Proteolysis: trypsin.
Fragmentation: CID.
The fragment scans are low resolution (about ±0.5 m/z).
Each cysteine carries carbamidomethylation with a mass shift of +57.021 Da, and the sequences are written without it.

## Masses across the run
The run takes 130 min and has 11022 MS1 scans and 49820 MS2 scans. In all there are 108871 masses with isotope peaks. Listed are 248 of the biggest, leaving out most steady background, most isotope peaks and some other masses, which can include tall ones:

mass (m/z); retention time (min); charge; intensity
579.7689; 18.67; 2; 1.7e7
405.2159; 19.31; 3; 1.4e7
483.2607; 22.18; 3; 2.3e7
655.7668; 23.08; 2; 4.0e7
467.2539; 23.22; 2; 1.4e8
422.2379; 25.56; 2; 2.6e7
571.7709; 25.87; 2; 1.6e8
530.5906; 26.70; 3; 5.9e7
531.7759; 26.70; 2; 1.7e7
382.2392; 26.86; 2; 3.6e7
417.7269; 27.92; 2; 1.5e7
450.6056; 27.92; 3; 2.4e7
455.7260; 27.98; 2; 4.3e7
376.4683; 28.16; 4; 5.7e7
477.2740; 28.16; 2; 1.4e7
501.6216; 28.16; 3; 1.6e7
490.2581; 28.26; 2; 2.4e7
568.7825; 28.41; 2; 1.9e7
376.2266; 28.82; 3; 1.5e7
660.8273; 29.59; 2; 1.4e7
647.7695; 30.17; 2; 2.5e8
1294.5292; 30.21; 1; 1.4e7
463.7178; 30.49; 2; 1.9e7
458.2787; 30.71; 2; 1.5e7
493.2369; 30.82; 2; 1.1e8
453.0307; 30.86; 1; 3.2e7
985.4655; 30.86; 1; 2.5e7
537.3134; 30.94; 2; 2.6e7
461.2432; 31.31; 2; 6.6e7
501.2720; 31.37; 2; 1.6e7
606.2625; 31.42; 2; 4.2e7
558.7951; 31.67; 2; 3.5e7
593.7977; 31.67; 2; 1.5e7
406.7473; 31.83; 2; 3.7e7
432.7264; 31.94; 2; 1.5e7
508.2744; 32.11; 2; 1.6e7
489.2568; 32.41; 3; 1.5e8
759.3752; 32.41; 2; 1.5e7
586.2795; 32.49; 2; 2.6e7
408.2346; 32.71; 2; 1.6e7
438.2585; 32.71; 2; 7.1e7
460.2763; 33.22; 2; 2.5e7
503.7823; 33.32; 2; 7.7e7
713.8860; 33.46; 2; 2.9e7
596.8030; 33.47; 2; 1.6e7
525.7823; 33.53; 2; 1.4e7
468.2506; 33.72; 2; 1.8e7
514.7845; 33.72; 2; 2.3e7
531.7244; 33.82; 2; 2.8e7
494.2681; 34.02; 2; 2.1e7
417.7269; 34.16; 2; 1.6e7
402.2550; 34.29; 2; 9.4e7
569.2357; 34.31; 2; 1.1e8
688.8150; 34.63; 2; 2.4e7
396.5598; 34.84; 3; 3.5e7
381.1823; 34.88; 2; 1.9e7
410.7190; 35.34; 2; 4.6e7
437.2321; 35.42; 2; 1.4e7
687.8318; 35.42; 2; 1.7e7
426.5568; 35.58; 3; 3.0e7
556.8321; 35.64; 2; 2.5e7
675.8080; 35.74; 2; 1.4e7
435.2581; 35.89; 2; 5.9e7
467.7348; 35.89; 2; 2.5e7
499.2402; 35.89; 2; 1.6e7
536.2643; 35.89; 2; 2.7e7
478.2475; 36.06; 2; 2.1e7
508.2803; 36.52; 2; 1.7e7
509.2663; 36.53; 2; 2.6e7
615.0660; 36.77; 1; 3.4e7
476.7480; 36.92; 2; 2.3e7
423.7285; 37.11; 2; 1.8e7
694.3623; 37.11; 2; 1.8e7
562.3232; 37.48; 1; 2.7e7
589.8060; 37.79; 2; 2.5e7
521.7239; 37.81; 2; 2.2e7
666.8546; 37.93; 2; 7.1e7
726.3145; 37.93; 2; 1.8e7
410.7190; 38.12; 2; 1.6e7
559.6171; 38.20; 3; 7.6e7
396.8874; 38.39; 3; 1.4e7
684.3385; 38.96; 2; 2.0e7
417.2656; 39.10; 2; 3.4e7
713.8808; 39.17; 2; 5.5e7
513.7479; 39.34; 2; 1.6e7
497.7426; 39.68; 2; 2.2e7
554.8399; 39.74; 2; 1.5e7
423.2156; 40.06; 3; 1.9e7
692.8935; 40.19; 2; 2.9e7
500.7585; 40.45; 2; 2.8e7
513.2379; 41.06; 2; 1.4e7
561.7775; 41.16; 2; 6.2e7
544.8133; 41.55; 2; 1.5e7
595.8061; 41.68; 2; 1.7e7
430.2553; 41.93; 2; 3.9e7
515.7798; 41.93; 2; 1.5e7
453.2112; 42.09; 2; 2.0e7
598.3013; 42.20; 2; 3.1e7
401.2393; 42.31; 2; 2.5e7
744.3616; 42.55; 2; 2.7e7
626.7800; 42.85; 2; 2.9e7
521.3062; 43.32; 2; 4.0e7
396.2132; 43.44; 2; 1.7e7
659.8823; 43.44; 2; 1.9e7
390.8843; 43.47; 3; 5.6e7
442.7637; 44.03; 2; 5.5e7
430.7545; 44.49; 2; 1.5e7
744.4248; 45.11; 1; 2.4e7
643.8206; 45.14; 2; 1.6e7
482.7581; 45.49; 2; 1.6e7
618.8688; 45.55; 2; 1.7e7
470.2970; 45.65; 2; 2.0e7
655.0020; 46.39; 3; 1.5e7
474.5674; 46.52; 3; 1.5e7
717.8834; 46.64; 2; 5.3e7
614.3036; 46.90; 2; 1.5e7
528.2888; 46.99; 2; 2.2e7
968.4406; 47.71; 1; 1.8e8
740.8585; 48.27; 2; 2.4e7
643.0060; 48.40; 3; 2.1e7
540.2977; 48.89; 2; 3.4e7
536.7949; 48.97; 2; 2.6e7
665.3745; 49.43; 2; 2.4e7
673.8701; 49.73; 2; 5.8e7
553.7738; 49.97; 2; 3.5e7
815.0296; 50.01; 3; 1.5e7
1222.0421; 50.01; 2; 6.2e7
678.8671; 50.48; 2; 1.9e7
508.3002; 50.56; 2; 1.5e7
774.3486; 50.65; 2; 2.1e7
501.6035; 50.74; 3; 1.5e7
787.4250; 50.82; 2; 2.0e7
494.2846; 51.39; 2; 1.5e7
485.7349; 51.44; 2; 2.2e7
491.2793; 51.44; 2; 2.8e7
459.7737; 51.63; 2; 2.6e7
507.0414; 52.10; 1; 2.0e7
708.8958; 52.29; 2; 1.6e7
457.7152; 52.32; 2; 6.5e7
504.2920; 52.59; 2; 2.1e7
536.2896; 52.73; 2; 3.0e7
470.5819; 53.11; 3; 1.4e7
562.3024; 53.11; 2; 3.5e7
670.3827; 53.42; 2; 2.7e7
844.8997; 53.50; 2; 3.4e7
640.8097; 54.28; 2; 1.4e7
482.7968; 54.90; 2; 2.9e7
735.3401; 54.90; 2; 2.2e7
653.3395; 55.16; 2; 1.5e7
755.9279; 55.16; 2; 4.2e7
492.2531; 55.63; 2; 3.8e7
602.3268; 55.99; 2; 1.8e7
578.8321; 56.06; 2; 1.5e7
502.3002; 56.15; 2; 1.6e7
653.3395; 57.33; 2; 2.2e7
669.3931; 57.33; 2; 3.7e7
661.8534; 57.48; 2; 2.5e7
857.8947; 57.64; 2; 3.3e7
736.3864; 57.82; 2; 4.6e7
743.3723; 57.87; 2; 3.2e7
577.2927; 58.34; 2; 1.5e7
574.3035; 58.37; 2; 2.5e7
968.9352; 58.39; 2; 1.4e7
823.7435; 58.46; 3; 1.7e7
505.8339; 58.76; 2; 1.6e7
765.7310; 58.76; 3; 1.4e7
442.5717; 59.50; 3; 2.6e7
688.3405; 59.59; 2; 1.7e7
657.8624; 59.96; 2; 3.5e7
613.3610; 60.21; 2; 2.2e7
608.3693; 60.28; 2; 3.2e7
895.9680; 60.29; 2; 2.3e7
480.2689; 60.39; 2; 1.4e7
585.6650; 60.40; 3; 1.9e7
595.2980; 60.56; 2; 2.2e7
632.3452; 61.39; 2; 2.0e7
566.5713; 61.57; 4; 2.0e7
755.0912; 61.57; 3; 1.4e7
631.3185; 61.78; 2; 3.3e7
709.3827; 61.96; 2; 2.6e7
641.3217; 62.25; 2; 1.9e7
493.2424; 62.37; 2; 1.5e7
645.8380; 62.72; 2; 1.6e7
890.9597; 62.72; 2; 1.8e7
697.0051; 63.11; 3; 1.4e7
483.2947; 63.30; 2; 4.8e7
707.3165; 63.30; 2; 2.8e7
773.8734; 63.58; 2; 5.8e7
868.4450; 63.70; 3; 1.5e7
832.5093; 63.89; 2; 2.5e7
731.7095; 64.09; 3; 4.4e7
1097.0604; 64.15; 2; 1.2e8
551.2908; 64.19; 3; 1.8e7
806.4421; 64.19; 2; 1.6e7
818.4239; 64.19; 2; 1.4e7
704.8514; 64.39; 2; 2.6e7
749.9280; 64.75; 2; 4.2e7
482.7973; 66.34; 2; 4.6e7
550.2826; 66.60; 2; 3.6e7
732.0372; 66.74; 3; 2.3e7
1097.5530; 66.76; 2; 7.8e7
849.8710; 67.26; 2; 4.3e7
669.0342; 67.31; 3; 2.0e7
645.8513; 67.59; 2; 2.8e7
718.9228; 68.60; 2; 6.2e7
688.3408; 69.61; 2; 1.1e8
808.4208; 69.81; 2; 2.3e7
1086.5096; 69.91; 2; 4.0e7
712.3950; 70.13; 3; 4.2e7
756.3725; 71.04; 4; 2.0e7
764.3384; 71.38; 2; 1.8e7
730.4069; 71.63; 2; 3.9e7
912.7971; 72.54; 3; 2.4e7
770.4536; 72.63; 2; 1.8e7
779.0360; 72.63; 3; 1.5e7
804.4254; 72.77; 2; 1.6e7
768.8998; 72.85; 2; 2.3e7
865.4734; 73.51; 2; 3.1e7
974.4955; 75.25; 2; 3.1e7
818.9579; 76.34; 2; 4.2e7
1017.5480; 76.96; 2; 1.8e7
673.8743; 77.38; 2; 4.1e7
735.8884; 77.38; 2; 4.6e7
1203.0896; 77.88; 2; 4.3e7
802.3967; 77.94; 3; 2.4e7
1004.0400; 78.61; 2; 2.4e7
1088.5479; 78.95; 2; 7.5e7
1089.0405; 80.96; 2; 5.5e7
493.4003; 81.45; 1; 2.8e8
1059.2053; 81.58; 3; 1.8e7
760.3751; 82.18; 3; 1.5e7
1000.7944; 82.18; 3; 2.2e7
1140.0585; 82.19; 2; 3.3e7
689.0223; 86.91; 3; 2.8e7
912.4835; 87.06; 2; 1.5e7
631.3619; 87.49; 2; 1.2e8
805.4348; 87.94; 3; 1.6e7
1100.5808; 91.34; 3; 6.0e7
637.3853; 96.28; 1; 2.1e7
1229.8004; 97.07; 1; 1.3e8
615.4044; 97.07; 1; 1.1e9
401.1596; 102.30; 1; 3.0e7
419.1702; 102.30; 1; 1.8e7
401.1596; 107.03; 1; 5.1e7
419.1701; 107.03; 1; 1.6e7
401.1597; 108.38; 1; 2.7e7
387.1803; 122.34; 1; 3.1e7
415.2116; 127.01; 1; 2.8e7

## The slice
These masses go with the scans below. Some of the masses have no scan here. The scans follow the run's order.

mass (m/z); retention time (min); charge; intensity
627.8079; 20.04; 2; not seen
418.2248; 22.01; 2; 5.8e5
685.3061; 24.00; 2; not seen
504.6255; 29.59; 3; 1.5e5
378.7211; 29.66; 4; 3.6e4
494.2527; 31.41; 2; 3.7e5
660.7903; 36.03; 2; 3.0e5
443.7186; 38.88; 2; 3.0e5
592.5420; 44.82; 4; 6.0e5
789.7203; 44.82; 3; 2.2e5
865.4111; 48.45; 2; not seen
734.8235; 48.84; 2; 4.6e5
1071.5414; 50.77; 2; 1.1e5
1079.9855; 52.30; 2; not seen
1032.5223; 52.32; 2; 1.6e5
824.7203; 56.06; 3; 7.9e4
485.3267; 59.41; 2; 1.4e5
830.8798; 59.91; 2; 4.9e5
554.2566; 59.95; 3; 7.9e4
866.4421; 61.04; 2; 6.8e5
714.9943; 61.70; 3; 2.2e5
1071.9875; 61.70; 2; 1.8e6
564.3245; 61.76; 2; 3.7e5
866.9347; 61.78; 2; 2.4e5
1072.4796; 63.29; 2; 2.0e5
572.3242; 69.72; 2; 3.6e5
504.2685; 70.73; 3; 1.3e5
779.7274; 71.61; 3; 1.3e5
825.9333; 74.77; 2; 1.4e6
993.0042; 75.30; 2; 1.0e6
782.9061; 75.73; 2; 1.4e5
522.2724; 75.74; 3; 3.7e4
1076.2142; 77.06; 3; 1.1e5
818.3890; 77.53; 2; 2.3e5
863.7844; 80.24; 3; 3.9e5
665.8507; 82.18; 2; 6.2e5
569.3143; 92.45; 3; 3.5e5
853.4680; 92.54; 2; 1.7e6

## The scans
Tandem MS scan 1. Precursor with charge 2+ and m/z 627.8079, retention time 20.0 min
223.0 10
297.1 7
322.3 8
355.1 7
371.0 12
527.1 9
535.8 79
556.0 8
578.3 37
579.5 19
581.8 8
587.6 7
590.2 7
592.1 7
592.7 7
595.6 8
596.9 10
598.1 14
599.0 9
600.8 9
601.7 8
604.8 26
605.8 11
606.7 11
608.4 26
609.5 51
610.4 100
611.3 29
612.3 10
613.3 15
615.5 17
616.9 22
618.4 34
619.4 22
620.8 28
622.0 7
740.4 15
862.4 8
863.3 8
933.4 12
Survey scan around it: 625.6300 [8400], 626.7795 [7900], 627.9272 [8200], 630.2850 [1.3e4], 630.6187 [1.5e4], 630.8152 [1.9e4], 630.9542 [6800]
Peak identities:
y10^2: 535.8
y6: 618.4
y9: 933.4
y8: 862.4
b3: 322.3
y11^2: 592.1
Hits:
* ALHAEDESVAGR (0.80)

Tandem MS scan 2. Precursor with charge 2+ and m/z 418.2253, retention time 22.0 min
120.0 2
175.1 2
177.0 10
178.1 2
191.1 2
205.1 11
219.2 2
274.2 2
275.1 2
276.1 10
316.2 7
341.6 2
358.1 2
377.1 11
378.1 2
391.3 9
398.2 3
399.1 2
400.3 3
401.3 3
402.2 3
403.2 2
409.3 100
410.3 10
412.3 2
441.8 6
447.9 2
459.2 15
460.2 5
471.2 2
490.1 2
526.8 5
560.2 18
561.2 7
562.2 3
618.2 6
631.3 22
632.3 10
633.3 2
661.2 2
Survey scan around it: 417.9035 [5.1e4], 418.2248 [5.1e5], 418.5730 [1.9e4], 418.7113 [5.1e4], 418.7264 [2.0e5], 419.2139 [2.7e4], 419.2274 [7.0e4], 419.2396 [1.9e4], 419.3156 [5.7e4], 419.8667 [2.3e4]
Peak identities:
precursor-18^2: 409.3
y6: 631.3
y5: 560.2
y4: 459.2
b2: 205.1
b4: 377.1
a2: 177.0
b3: 276.1
y6 M+1: 632.3
y5 M+1: 561.2
y6^2: 316.2
y4 M+1: 460.2
b6: 562.2
y3: 402.2
y1: 175.1
b4 M+1: 378.1
y2: 274.2
imm F: 120.0
Hits:
* GFATGQVR (0.99)

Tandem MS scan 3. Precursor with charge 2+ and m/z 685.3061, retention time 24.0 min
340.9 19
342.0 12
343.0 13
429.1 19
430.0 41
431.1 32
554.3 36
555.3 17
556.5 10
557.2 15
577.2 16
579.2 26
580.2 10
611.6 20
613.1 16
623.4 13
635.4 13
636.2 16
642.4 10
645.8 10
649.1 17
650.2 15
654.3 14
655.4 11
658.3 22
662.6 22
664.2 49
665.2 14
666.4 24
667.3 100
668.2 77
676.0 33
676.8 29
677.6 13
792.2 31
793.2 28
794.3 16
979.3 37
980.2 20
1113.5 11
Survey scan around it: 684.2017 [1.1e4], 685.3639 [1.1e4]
Peak identities:
y6: 664.2
y8: 979.3
y9^2: 554.3
precursor-18^2: 676.0
y8 M+1: 980.2
y10^2: 611.6
y5 or b4: 577.2
y6 M+1: 665.2
Hits:
* FDKWESSGEER (0.99)

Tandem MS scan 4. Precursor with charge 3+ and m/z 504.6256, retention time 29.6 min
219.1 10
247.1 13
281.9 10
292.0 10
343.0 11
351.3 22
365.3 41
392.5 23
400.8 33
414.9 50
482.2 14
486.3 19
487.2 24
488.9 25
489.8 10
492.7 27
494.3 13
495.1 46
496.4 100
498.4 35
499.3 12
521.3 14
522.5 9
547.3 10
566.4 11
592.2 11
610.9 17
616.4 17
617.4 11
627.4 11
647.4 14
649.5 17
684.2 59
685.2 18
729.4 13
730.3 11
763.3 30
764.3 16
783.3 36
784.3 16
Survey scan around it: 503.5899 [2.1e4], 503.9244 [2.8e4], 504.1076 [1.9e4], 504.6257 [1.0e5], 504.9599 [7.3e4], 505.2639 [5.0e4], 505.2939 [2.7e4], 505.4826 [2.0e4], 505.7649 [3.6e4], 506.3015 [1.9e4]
Peak identities:
b8^2: 496.4
y5: 684.2
b7^2: 414.9
b6^2: 365.3
y6: 783.3
y8^2: 498.4
b8-18^2: 487.2
y6^2: 392.5
y5 M+1: 685.2
b5: 616.4
y10^2: 610.9
y6 M+1: 784.3
y4: 521.3
b6: 729.4
b2: 292.0
y9^2: 547.3
Hits:
* YKKPVIVYNYPK (0.99)

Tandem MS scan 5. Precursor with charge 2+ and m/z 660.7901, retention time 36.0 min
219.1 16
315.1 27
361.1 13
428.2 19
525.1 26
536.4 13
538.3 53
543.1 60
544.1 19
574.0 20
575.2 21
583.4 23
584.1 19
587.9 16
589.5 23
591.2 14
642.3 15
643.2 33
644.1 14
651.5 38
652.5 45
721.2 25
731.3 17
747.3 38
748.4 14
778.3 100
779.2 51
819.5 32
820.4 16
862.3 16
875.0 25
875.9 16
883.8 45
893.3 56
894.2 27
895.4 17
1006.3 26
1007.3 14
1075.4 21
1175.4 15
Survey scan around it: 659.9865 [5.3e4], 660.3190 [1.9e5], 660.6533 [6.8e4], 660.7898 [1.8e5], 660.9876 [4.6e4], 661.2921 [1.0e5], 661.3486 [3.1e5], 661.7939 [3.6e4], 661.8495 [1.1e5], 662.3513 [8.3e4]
Peak identities:
y7: 778.3
b5: 543.1
y8: 893.3
y7 M+1: 779.2
precursor-17^2: 652.5
precursor-18^2: 651.5
b3: 315.1
y8 M+1: 894.2
y4 or b5-18: 525.1
y9: 1006.3
y6: 721.2
b4: 428.2
b5 M+1: 544.1
y10^2: 584.1
y9 M+1: 1007.3
y6^2: 361.1
Hits:
* GPCLDGPVCSMK (0.99)

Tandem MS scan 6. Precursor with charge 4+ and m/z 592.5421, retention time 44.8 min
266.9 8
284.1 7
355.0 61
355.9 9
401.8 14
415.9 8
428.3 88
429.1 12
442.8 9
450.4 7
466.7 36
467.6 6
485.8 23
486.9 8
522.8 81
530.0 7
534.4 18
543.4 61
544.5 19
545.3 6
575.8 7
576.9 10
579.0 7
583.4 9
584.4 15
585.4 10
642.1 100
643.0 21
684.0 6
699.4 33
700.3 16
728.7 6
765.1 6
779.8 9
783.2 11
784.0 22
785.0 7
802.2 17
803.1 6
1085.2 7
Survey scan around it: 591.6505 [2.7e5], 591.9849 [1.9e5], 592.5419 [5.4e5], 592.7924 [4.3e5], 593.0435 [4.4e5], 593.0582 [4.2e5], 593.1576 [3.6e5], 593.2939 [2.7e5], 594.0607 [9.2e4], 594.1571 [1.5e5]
Peak identities:
y12^2: 642.1
y12^3 or y8^2: 428.3
y15^3: 522.8
b10^2 or y10^2: 543.4
y13^3: 466.7
y13^2: 699.4
b9^2: 485.8
b7-18: 784.0
b7: 802.2
y4: 401.8
y15^2: 783.2
y5: 530.0
b7-18 M+1: 785.0
b10: 1085.2
b7 M+1: 803.1
Hits:
* DGEHEFSPADPVTEVNIKPGTK (0.90)

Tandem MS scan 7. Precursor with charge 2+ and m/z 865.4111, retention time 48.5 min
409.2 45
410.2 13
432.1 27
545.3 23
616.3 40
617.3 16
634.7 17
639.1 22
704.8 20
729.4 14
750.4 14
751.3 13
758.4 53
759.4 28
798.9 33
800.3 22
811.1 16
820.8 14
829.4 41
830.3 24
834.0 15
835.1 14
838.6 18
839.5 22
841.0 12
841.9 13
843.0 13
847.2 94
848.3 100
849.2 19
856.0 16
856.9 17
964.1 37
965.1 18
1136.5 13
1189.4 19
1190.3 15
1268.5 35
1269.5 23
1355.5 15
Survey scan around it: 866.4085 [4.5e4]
Peak identities:
y14^2: 758.4
y6: 616.3
y12: 1268.5
y15-18^2: 798.9
y4: 432.1
y5: 545.3
y12 M+1: 1269.5
y8: 800.3
y12^2: 634.7
y6 M+1: 617.3
y13: 1355.5
y7: 729.4
Hits:
* DVCSPENQALALDAAR (0.99)

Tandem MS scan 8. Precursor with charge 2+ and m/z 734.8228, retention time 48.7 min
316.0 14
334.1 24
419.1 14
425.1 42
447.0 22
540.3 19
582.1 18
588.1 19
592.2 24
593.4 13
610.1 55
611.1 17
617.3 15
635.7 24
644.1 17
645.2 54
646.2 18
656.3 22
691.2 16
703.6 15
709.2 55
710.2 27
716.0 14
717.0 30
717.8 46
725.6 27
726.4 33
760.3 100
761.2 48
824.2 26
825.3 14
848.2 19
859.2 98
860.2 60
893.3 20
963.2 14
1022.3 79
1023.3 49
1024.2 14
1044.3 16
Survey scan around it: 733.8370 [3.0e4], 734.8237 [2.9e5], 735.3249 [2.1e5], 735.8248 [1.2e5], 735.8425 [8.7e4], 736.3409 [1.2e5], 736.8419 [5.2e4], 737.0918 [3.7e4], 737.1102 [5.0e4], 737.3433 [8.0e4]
Peak identities:
y6: 760.3
y7: 859.2
y8: 1022.3
y7 M+1: 860.2
b5: 610.1
b6: 709.2
y5: 645.2
y8 M+1: 1023.3
y6 M+1: 761.2
y3: 425.1
b6 M+1: 710.2
precursor-18^2: 725.6
b7: 824.2
b3: 334.1
b5-18: 592.2
b4: 447.0
y4: 588.1
y5 M+1: 646.2
a5: 582.1
b5 M+1: 611.1
b9: 1044.3
b6-18: 691.2
b7 M+1: 825.3
b3-18: 316.0
a4: 419.1
Hits:
* MSDLYVDGYSYR (0.99)

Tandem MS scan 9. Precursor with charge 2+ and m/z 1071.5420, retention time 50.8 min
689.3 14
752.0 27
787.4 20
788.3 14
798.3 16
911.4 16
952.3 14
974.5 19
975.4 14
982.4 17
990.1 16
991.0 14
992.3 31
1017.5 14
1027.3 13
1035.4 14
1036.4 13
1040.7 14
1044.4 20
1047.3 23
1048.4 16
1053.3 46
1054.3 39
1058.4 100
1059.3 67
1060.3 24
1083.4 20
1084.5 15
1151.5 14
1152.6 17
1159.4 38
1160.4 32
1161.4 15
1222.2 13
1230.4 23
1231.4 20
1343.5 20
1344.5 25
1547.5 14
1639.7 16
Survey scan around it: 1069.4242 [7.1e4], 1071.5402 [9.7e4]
Peak identities:
y10: 1058.4
y10 M+1: 1059.3
y11: 1159.4
y11 M+1: 1160.4
y12: 1230.4
b11: 1083.4
y12 M+1: 1231.4
y13: 1343.5
b10: 982.4
b8: 798.3
b9: 911.4
b11 M+1: 1084.5
Hits:
* LAGCTPVVLATPPGQDGSICK as its M+1 isotope (0.60)

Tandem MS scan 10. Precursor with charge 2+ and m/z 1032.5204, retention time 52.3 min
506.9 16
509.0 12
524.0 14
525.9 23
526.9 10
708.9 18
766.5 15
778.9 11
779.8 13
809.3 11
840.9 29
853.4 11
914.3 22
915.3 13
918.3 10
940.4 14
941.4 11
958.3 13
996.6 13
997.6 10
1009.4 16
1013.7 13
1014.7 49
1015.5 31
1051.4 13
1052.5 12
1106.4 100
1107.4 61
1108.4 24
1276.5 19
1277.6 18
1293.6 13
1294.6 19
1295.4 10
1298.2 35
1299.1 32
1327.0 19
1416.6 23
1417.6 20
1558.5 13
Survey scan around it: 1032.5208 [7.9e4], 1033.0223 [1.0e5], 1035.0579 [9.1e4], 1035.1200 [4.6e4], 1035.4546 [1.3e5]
Peak identities:
y10: 1106.4
y10 M+1: 1107.4
b14-18: 1294.6
y12: 1276.5
y12 M+1: 1277.6
y9: 1009.4
y4: 524.0
b10-18: 940.4
b10: 958.3
y7: 809.3
Hits:
* TAEQASSLGIPLSGLDDHPR (0.90)

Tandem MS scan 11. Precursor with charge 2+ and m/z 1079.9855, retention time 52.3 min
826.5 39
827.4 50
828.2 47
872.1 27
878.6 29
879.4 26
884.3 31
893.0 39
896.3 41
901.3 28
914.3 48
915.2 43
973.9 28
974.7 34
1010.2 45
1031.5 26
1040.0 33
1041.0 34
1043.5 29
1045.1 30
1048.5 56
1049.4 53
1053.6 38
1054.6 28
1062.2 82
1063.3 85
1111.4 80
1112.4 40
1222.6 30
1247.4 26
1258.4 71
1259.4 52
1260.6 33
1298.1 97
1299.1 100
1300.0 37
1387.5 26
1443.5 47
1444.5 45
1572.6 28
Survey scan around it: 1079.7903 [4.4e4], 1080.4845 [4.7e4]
Peak identities:
y10: 1111.4
y11: 1258.4
b10: 1048.5
y11 M+1: 1259.4
y14: 1443.5
y14 M+1: 1444.5
y9: 1010.2
y8: 896.3
y10 M+1: 1112.4
b9-17: 884.3
y18^2: 973.9
y15: 1572.6
b9: 901.3
b10-17: 1031.5
Hits:
* VLNMEEGGAFTNSSAEDM(+15.99)LK (0.90)

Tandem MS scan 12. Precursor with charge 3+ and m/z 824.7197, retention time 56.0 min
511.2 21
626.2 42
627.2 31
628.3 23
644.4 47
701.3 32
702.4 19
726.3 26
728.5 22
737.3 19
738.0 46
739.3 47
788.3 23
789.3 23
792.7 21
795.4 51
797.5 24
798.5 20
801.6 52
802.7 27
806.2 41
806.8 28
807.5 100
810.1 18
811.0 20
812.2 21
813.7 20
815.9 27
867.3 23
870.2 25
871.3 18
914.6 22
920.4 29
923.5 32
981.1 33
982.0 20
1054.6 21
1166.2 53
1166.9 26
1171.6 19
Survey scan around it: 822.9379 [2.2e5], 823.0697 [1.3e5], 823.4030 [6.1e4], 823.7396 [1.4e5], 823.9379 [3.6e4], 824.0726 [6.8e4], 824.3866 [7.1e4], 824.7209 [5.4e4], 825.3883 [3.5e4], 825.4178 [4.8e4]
Peak identities:
b16^2: 801.6
y6: 739.3
y5: 626.2
b19^2: 981.1
b18^2: 923.5
y7: 870.2
b10-17 or b17^2: 867.3
b18-18^2: 914.6
y4: 511.2
b20^2: 1054.6
b15^2: 737.3
y7 M+1: 871.3
Hits:
* KLVGGSDIGGTEETQEMLDFCGK as its M+1 isotope (0.90)

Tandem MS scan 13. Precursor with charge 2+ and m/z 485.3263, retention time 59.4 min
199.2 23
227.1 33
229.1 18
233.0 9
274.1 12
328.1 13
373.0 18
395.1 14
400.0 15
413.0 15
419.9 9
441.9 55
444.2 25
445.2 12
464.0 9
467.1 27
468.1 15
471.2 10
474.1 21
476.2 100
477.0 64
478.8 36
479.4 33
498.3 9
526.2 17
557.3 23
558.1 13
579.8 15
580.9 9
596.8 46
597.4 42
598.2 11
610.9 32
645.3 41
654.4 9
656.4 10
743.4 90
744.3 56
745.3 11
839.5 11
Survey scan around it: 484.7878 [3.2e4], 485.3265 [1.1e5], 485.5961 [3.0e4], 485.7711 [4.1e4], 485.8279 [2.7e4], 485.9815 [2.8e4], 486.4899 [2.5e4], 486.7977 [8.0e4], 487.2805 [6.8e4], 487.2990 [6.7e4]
Peak identities:
precursor-18^2: 476.2
y7: 743.4
y7 M+1: 744.3
b6: 597.4
b2: 227.1
y4: 444.2
y5: 557.3
a2: 199.2
b5: 526.2
b4-18: 395.1
y2: 274.1
y8-17: 839.5
y6: 656.4
a5: 498.3
Hits:
* LLSVLAVVR (0.99)

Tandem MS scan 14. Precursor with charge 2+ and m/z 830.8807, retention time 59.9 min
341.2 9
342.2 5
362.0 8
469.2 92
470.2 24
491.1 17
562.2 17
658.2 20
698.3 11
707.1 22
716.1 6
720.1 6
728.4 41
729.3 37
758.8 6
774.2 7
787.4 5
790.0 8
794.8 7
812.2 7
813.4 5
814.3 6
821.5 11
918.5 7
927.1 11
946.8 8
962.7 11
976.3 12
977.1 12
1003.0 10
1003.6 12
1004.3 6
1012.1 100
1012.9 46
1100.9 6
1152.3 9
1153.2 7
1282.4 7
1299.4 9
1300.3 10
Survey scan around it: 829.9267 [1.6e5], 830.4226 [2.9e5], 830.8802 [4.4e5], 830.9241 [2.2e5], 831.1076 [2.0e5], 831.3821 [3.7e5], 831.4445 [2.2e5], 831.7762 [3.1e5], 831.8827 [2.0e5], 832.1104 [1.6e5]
Peak identities:
y12^2: 707.1
y5: 562.2
y4: 491.1
y10 or b10-18: 1152.3
b11: 1299.4
y3 or b3-18: 362.0
y7: 790.0
y8: 918.5
b11-17: 1282.4
Hits:
* TFMESFQEVAESQK (0.99)

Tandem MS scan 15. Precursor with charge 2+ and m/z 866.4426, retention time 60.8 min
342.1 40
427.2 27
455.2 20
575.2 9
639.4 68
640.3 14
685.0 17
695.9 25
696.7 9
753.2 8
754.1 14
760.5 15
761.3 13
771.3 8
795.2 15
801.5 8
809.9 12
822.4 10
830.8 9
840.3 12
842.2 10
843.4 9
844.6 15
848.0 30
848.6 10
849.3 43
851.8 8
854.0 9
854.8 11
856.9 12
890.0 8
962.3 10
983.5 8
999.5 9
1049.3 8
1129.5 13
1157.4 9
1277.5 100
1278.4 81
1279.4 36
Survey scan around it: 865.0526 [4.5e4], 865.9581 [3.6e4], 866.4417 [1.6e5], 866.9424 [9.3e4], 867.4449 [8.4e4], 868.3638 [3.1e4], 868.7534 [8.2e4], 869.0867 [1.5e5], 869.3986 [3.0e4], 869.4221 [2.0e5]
Peak identities:
y12: 1277.5
y12 M+1: 1278.4
y12^2: 639.4
b3: 342.1
a4: 427.2
y13^2: 695.9
b4: 455.2
a10: 1129.5
y15^2: 809.9
y9: 962.3
b10: 1157.4
y6: 575.2
y10: 1049.3
y14^2: 753.2
Hits:
* LIDIPMSNCINSGIGK (0.99)

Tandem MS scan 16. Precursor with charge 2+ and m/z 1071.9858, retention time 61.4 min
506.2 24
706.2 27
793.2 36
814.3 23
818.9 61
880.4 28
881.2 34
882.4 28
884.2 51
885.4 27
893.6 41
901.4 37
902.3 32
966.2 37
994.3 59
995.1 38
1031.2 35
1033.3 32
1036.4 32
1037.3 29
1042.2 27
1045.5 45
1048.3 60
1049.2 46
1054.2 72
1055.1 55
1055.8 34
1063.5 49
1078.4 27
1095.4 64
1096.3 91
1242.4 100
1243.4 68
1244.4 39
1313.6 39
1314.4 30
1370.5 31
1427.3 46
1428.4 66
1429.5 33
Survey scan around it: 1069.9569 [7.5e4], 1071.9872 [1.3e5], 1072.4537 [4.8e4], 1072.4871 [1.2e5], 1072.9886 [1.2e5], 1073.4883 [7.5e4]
Against scan 11, the neutral mass is about 16.00 Da lighter. Shared peaks include scan 11's b9 and b10. Shifted by that mass: scan 11's y8 to 880.4, y9 to 994.3, y10 to 1095.4, y11 to 1242.4, y14 to 1427.3.
Peak identities:
y11: 1242.4
y11 M+1: 1243.4
y10: 1095.4
b10: 1048.3
y9: 994.3
b9-17: 884.2
y14: 1427.3
b10 M+1: 1049.2
y12: 1313.6
b9: 901.4
y7: 793.2
y13: 1370.5
y8: 880.4
b9-17 M+1: 885.4
y6: 706.2
y10-17: 1078.4
y4: 506.2
Hits:
* VLNMEEGGAFTNSSAEDMLK (0.99)

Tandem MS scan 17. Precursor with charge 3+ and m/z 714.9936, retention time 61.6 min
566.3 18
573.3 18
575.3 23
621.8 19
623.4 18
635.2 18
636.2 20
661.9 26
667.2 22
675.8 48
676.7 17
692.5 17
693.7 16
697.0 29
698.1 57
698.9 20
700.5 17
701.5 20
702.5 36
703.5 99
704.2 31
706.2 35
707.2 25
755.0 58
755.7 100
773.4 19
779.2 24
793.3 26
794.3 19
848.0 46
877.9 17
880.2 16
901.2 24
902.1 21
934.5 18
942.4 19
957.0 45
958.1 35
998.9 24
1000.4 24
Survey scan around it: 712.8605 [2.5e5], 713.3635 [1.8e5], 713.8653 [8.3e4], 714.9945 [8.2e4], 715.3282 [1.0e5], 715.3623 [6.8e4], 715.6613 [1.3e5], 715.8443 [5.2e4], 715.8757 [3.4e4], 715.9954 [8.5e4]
Same neutral mass as scan 16, at another charge and at about the same time. Shared peaks include scan 16's b9, y6, y7 and y8.
Peak identities:
b15^2: 755.0
b13^2: 675.8
y6: 706.2
y7: 793.3
b19^2: 998.9
b9: 901.2
b11^2: 575.3
b18^2: 942.4
b7: 773.4
y11^2: 621.8
y5: 635.2
y8: 880.2
Hits:
* VLNMEEGGAFTNSSAEDMLK (0.90)

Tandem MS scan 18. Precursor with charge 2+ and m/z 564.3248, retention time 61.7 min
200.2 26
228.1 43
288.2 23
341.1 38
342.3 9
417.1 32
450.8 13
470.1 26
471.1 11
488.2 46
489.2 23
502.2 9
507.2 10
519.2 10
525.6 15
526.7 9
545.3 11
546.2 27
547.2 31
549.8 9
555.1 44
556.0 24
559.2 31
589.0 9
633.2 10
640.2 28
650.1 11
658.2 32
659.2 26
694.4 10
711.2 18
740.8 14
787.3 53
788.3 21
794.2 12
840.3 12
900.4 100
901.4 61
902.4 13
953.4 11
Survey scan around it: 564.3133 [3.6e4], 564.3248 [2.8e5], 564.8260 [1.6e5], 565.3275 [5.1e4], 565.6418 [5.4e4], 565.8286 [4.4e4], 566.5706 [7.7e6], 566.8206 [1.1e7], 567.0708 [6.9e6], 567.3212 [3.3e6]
Peak identities:
y8: 900.4
y8 M+1: 901.4
y7: 787.3
y4: 488.2
precursor-18^2: 555.1
b2: 228.1
b3: 341.1
y6: 658.2
y3: 417.1
b6: 640.2
a2: 200.2
b4: 470.1
y2: 288.2
y7 M+1: 788.3
b7: 711.2
y8^2: 450.8
b8: 840.3
b9: 953.4
y5: 545.3
y9^2: 507.2
Hits:
* NILELGAEIR (0.98)

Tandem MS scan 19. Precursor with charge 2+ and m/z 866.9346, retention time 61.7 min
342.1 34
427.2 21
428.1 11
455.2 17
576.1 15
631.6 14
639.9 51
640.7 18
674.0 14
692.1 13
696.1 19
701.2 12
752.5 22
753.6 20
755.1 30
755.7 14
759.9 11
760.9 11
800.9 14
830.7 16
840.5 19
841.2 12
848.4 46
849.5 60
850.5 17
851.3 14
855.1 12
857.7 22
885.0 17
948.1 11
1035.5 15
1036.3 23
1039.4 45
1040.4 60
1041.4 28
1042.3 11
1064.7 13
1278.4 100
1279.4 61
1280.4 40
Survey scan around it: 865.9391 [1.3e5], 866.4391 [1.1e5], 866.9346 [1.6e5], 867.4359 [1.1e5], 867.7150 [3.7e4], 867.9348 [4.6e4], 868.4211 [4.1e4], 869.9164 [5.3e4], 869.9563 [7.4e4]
Peak identities:
y12: 1278.4
y12 M+1: 1279.4
y8: 849.5
y12^2: 639.9
b3: 342.1
precursor-18^2: 857.7
a4: 427.2
y8 M+1: 850.5
b4: 455.2
y6: 576.1
Hits:
* LIDIPMSNCIN(+0.98)SGIGK (0.30)
* LIDIPMSN(+0.98)CINSGIGK (0.25)
Same sequence; the site is what is uncertain.

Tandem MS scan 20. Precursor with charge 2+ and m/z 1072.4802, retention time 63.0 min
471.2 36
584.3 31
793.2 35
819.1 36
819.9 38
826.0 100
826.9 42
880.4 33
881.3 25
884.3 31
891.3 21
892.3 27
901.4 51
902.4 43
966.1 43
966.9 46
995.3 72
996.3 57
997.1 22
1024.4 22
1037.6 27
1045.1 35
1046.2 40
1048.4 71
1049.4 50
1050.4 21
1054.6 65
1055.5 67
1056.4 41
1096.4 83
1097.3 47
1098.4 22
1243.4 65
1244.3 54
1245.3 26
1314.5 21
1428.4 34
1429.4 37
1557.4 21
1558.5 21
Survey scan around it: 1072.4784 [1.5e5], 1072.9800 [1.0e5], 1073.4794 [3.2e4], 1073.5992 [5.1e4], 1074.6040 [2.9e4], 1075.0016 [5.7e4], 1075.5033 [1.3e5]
Relative to scan 17, the neutral mass is about 0.99 Da heavier. Recurring here: that scan's b9, y7 and y8.
Peak identities:
y10: 1096.4
y9: 995.3
b10: 1048.4
y11: 1243.4
y9 M+1: 996.3
y11 M+1: 1244.3
b9: 901.4
b10 M+1: 1049.4
y10 M+1: 1097.3
y14 M+1: 1429.4
y7: 793.2
y14: 1428.4
y8: 880.4
b9-17: 884.3
y15 M+1: 1558.5
y15: 1557.4
y12: 1314.5
Hits:
* VLNMEEGGAFTN(+0.98)SSAEDMLK (0.85)

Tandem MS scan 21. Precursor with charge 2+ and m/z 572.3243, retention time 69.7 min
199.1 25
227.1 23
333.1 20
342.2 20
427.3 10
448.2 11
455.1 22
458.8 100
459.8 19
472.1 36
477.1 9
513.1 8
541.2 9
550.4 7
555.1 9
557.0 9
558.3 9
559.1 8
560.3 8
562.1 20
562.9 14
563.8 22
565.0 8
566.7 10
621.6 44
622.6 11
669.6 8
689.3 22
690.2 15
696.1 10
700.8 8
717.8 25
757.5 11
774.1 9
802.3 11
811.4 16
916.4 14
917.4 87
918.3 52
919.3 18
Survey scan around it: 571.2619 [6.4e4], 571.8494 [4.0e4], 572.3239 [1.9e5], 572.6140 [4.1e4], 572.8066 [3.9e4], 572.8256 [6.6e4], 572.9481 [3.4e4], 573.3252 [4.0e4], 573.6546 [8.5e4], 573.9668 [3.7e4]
Peak identities:
y7: 917.4
y7 M+1: 918.3
a2: 199.1
b2: 227.1
y5: 689.3
b4: 455.1
y2: 333.1
b3: 342.2
b7: 811.4
y3: 448.2
y6: 802.3
b5-18: 550.4
Hits:
* LIDILQDWK (0.99)

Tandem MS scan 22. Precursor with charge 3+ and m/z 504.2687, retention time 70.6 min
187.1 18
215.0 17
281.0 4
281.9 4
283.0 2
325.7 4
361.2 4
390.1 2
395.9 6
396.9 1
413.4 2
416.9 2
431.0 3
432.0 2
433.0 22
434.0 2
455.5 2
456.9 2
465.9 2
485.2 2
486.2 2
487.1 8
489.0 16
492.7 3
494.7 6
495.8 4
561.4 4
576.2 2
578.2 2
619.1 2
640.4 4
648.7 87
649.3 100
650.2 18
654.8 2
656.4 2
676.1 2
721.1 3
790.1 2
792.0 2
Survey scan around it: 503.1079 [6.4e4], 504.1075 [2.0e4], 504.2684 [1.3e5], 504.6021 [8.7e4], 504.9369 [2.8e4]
Peak identities:
y11^2: 649.3
y11^3: 433.0
a2: 187.1
b2: 215.0
b7^2: 395.9
y6^2: 361.2
y5^2: 325.7
b10^2: 561.4
y6: 721.1
y4-17: 486.2
y3: 390.1
y4-18: 485.2
Hits:
* DVPDHLLAFLDQK (0.99)

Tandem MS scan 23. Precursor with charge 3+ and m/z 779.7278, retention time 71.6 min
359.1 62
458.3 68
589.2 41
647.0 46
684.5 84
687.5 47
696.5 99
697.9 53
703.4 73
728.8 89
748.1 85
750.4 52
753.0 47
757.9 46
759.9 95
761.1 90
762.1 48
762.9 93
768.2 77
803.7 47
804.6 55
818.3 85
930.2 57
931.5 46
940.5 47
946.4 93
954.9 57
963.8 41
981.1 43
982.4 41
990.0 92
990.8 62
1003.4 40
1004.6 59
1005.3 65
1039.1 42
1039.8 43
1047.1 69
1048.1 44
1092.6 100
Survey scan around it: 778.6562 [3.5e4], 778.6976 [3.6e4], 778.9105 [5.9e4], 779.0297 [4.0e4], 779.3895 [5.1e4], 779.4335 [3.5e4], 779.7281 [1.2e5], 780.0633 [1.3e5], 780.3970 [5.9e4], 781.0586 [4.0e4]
Peak identities:
b12^2: 696.5
y8: 946.4
b17^2: 990.0
y7: 818.3
y6: 703.4
y4: 458.3
y3: 359.1
b16^2: 940.5
b11^2: 647.0
y5: 589.2
Hits:
* GYFIHPTIFTDVQDNMVIAR (0.90)

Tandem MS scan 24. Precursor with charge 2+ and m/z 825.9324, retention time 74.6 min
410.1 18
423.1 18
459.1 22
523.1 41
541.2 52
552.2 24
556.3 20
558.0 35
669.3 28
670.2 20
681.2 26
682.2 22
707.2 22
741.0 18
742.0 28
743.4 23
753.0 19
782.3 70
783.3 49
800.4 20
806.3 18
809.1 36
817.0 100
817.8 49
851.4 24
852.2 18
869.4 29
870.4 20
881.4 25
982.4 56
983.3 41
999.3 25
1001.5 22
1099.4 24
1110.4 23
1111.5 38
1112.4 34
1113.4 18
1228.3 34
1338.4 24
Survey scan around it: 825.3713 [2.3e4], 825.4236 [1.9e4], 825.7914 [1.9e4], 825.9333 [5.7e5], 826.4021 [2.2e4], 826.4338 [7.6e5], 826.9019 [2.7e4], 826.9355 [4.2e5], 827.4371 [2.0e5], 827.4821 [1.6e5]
Peak identities:
precursor-18^2: 817.0
y6: 782.3
y8: 982.4
b6: 541.2
b6-18: 523.1
y8 M+1: 983.3
b9: 869.4
b7: 669.3
y5: 681.2
y7: 881.4
b11: 1099.4
b9-18: 851.4
y4: 552.2
y9: 1110.4
b9 M+1: 870.4
y3: 423.1
y13^2: 741.0
b5-18: 410.1
Hits:
* GLAADLQTVTEEYIK (0.99)

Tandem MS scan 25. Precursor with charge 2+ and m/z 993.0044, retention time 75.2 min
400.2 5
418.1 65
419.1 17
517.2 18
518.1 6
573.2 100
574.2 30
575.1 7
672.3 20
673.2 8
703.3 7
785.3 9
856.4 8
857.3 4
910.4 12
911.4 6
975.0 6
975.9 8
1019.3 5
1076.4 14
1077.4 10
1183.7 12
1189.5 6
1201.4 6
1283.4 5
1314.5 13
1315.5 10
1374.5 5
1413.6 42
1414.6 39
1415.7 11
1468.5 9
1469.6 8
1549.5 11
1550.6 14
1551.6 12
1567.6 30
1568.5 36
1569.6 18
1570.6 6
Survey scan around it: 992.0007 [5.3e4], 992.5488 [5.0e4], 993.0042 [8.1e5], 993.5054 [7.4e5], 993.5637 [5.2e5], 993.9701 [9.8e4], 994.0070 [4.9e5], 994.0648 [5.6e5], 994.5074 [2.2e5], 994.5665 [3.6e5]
Peak identities:
y4: 418.1
b14 M+1: 1568.5
b14: 1567.6
y5: 517.2
y4 M+1: 419.1
b14-17: 1550.6
y17-18^2: 910.4
b14-17 M+1: 1551.6
b14-18: 1549.5
b13: 1468.5
b13 M+1: 1469.6
y6: 703.3
y5 M+1: 518.1
y4-18: 400.2
Hits:
* FTVIFDTGSSNLWVPSSK (0.60)

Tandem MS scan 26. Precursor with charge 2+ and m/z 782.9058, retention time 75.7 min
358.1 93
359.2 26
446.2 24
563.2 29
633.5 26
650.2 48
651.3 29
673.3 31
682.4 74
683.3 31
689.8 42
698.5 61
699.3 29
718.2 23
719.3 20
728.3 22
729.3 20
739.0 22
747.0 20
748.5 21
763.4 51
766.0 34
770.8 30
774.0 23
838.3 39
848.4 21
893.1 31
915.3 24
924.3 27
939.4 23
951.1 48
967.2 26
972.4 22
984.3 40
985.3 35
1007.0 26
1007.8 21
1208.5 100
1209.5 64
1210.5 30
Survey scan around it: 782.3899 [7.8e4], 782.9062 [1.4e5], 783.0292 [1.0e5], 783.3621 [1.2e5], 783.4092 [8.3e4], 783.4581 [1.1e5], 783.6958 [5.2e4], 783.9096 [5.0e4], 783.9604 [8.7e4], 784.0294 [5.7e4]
Peak identities:
y11: 1209.5
y6: 650.2
y8: 838.3
y11 M+1: 1210.5
y9: 967.2
y4: 446.2
b8: 915.3
precursor-18^2: 774.0
b9: 972.4
Hits:
* LLEELEGMGFSIAR (0.99)

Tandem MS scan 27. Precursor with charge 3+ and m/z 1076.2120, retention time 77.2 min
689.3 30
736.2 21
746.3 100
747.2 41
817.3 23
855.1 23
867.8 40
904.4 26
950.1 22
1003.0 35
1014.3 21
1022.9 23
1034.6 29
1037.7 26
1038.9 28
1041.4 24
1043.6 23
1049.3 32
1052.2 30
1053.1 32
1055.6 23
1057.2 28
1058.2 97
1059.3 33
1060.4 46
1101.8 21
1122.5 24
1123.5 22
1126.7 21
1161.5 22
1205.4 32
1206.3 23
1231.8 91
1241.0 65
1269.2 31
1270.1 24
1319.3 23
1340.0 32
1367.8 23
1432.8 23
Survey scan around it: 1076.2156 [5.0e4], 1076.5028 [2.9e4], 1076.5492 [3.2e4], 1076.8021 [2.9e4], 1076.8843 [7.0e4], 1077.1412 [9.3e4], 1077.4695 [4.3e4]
Peak identities:
y7: 746.3
b23-18^2: 1231.8
b23^2: 1241.0
y7 M+1: 747.2
b18^2: 1003.0
b22^2: 1205.4
b24^2: 1269.2
y6: 689.3
y20-18^2: 1057.2
y9: 904.4
y11: 1122.5
y8: 817.3
b19-18^2: 1043.6
b21^2: 1161.5
Hits:
* SVYVGNIHPQVTEPLIQEVFASAGPVEGCK as its M+1 isotope (0.45)
* SVYVGN(+0.98)IHPQVTEPLIQEVFASAGPVEGCK (0.05)

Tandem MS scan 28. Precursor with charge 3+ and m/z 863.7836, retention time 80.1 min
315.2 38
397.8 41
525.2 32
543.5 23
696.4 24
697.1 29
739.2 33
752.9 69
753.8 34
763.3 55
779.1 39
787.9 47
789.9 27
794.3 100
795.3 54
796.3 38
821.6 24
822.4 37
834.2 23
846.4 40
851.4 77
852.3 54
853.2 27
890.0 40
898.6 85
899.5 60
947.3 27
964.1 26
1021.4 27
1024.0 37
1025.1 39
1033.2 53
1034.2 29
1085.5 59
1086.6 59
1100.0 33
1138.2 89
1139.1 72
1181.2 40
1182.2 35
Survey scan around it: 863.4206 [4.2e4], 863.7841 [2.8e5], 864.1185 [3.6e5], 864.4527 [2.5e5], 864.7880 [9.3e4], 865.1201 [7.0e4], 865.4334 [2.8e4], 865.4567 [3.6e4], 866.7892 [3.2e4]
Peak identities:
y8: 794.3
b22^2: 1138.2
b17^2: 898.6
y9: 851.4
b14^2: 752.9
y11: 1085.5
y8 M+1: 795.3
y9 M+1: 852.3
b20^2: 1033.2
y8^2: 397.8
y23^2: 1181.2
y3: 315.2
y22^2: 1100.0
y5: 525.2
y7: 697.1
b9 or b18^2: 947.3
y19^2: 964.1
y16^2: 821.6
b13^2: 696.4
y11^2: 543.5
Hits:
* DIYSALNAVSGHYISFGPTAPIPAK (0.99)

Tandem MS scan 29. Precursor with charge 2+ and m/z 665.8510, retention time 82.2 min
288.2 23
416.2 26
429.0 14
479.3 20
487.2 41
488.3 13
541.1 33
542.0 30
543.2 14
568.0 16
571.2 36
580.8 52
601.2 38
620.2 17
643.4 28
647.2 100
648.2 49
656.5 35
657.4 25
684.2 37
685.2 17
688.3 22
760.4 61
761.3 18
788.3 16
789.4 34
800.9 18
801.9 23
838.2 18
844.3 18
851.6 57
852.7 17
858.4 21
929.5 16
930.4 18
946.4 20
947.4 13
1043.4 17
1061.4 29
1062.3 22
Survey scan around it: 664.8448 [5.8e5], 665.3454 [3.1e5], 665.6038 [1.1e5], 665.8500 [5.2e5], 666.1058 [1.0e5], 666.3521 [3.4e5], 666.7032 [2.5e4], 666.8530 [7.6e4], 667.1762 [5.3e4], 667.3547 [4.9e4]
Peak identities:
y5: 647.2
y6: 760.4
y9^2: 580.8
y5 M+1: 648.2
y4: 487.2
b6: 684.2
b5: 571.2
precursor-18^2: 656.5
y8: 1061.4
y3: 416.2
y2: 288.2
y8 M+1: 1062.3
y7: 946.4
y6 M+1: 761.3
b7: 844.3
b9: 1043.4
b6 M+1: 685.2
y4 M+1: 488.3
y7 M+1: 947.4
Hits:
* GLVDWLCAQLR (0.99)

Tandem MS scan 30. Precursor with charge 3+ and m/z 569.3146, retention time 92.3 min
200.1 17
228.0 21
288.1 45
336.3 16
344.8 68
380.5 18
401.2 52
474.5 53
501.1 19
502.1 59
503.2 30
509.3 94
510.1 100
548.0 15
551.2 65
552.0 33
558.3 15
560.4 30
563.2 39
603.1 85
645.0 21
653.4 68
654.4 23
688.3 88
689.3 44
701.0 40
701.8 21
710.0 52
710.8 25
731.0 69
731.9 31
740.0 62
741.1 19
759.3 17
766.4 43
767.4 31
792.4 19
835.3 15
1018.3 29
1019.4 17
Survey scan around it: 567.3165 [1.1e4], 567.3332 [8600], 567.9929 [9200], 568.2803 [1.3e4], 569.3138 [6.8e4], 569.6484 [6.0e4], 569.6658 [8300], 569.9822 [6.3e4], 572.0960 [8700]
Peak identities:
b9^2: 510.1
y5: 688.3
b10^2: 603.1
b11^2: 653.4
y5^2: 344.8
y9^2: 551.2
y12^2: 740.0
y4 or b4-17: 502.1
b8^2: 474.5
y3: 401.2
b12^2: 710.0
y2: 288.1
y5 M+1: 689.3
b13^2: 766.4
b12-18^2: 701.0
precursor-18^3: 563.2
b2: 228.0
y6^2: 380.5
y6: 759.3
a2: 200.1
Hits:
* NIYQSLDLAWTLLR (0.99)

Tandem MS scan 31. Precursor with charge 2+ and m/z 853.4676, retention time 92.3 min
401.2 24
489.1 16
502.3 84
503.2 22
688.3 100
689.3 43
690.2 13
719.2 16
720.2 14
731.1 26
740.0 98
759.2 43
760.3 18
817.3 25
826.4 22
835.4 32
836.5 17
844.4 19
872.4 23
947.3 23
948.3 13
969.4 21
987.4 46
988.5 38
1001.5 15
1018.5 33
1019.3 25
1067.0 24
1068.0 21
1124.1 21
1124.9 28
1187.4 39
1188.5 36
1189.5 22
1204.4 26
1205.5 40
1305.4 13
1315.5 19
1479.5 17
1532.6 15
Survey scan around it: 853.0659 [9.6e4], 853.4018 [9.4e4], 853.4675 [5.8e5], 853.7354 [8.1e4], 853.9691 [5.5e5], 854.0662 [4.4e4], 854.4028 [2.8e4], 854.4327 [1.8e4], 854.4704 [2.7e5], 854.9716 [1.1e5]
The same neutral mass as scan 30, in a different charge state and at about the same time. Recurring here: scan 30's y3, y5, y6 and y12^2.
Peak identities:
y5: 688.3
y12^2: 740.0
y4: 502.3
y8: 987.4
y5 M+1: 689.3
y6: 759.2
y10: 1187.4
y10 M+1: 1188.5
b9: 1018.5
b10: 1204.4
b9 M+1: 1019.3
b7-17: 817.3
y3: 401.2
y7: 872.4
b8: 947.3
y4 M+1: 503.2
y8-18: 969.4
y11: 1315.5
precursor-18^2: 844.4
y6 M+1: 760.3
b6: 719.2
b8 M+1: 948.3
b11: 1305.4
Hits:
* NIYQSLDLAWTLLR (0.99)

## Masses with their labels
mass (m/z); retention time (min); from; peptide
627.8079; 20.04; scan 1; ALHAEDESVAGR (uncertain)
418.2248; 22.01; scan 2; GFATGQVR
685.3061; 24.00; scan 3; FDKWESSGEER
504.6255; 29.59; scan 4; YKKPVIVYNYPK
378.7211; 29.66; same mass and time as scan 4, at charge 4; YKKPVIVYNYPK
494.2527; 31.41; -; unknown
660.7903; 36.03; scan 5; GPCLDGPVCSMK
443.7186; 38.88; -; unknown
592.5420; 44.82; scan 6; DGEHEFSPADPVTEVNIKPGTK
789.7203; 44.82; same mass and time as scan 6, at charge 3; DGEHEFSPADPVTEVNIKPGTK
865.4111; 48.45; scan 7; DVCSPENQALALDAAR
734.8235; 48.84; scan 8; MSDLYVDGYSYR
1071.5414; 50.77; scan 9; LAGCTPVVLATPPGQDGSICK as its M+1 isotope (uncertain)
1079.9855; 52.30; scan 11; VLNMEEGGAFTNSSAEDM(+15.99)LK
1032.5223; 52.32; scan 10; TAEQASSLGIPLSGLDDHPR
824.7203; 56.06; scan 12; KLVGGSDIGGTEETQEMLDFCGK as its M+1 isotope
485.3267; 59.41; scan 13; LLSVLAVVR
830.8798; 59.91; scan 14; TFMESFQEVAESQK
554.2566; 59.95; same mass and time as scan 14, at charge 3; TFMESFQEVAESQK
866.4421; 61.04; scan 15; LIDIPMSNCINSGIGK
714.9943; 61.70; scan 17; VLNMEEGGAFTNSSAEDMLK
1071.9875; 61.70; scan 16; VLNMEEGGAFTNSSAEDMLK
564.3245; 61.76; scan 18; NILELGAEIR
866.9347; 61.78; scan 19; LIDIPMSNCIN(+0.98)SGIGK (only a guess)
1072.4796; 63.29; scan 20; VLNMEEGGAFTN(+0.98)SSAEDMLK
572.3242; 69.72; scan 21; LIDILQDWK
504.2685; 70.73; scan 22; DVPDHLLAFLDQK
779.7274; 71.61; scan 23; GYFIHPTIFTDVQDNMVIAR
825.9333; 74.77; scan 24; GLAADLQTVTEEYIK
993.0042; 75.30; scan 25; FTVIFDTGSSNLWVPSSK (uncertain)
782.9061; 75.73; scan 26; LLEELEGMGFSIAR
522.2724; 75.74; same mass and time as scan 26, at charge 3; LLEELEGMGFSIAR
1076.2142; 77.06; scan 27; SVYVGNIHPQVTEPLIQEVFASAGPVEGCK as its M+1 isotope (only a guess)
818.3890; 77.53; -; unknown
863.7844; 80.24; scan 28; DIYSALNAVSGHYISFGPTAPIPAK
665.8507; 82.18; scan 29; GLVDWLCAQLR
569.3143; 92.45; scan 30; NIYQSLDLAWTLLR
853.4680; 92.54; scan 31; NIYQSLDLAWTLLR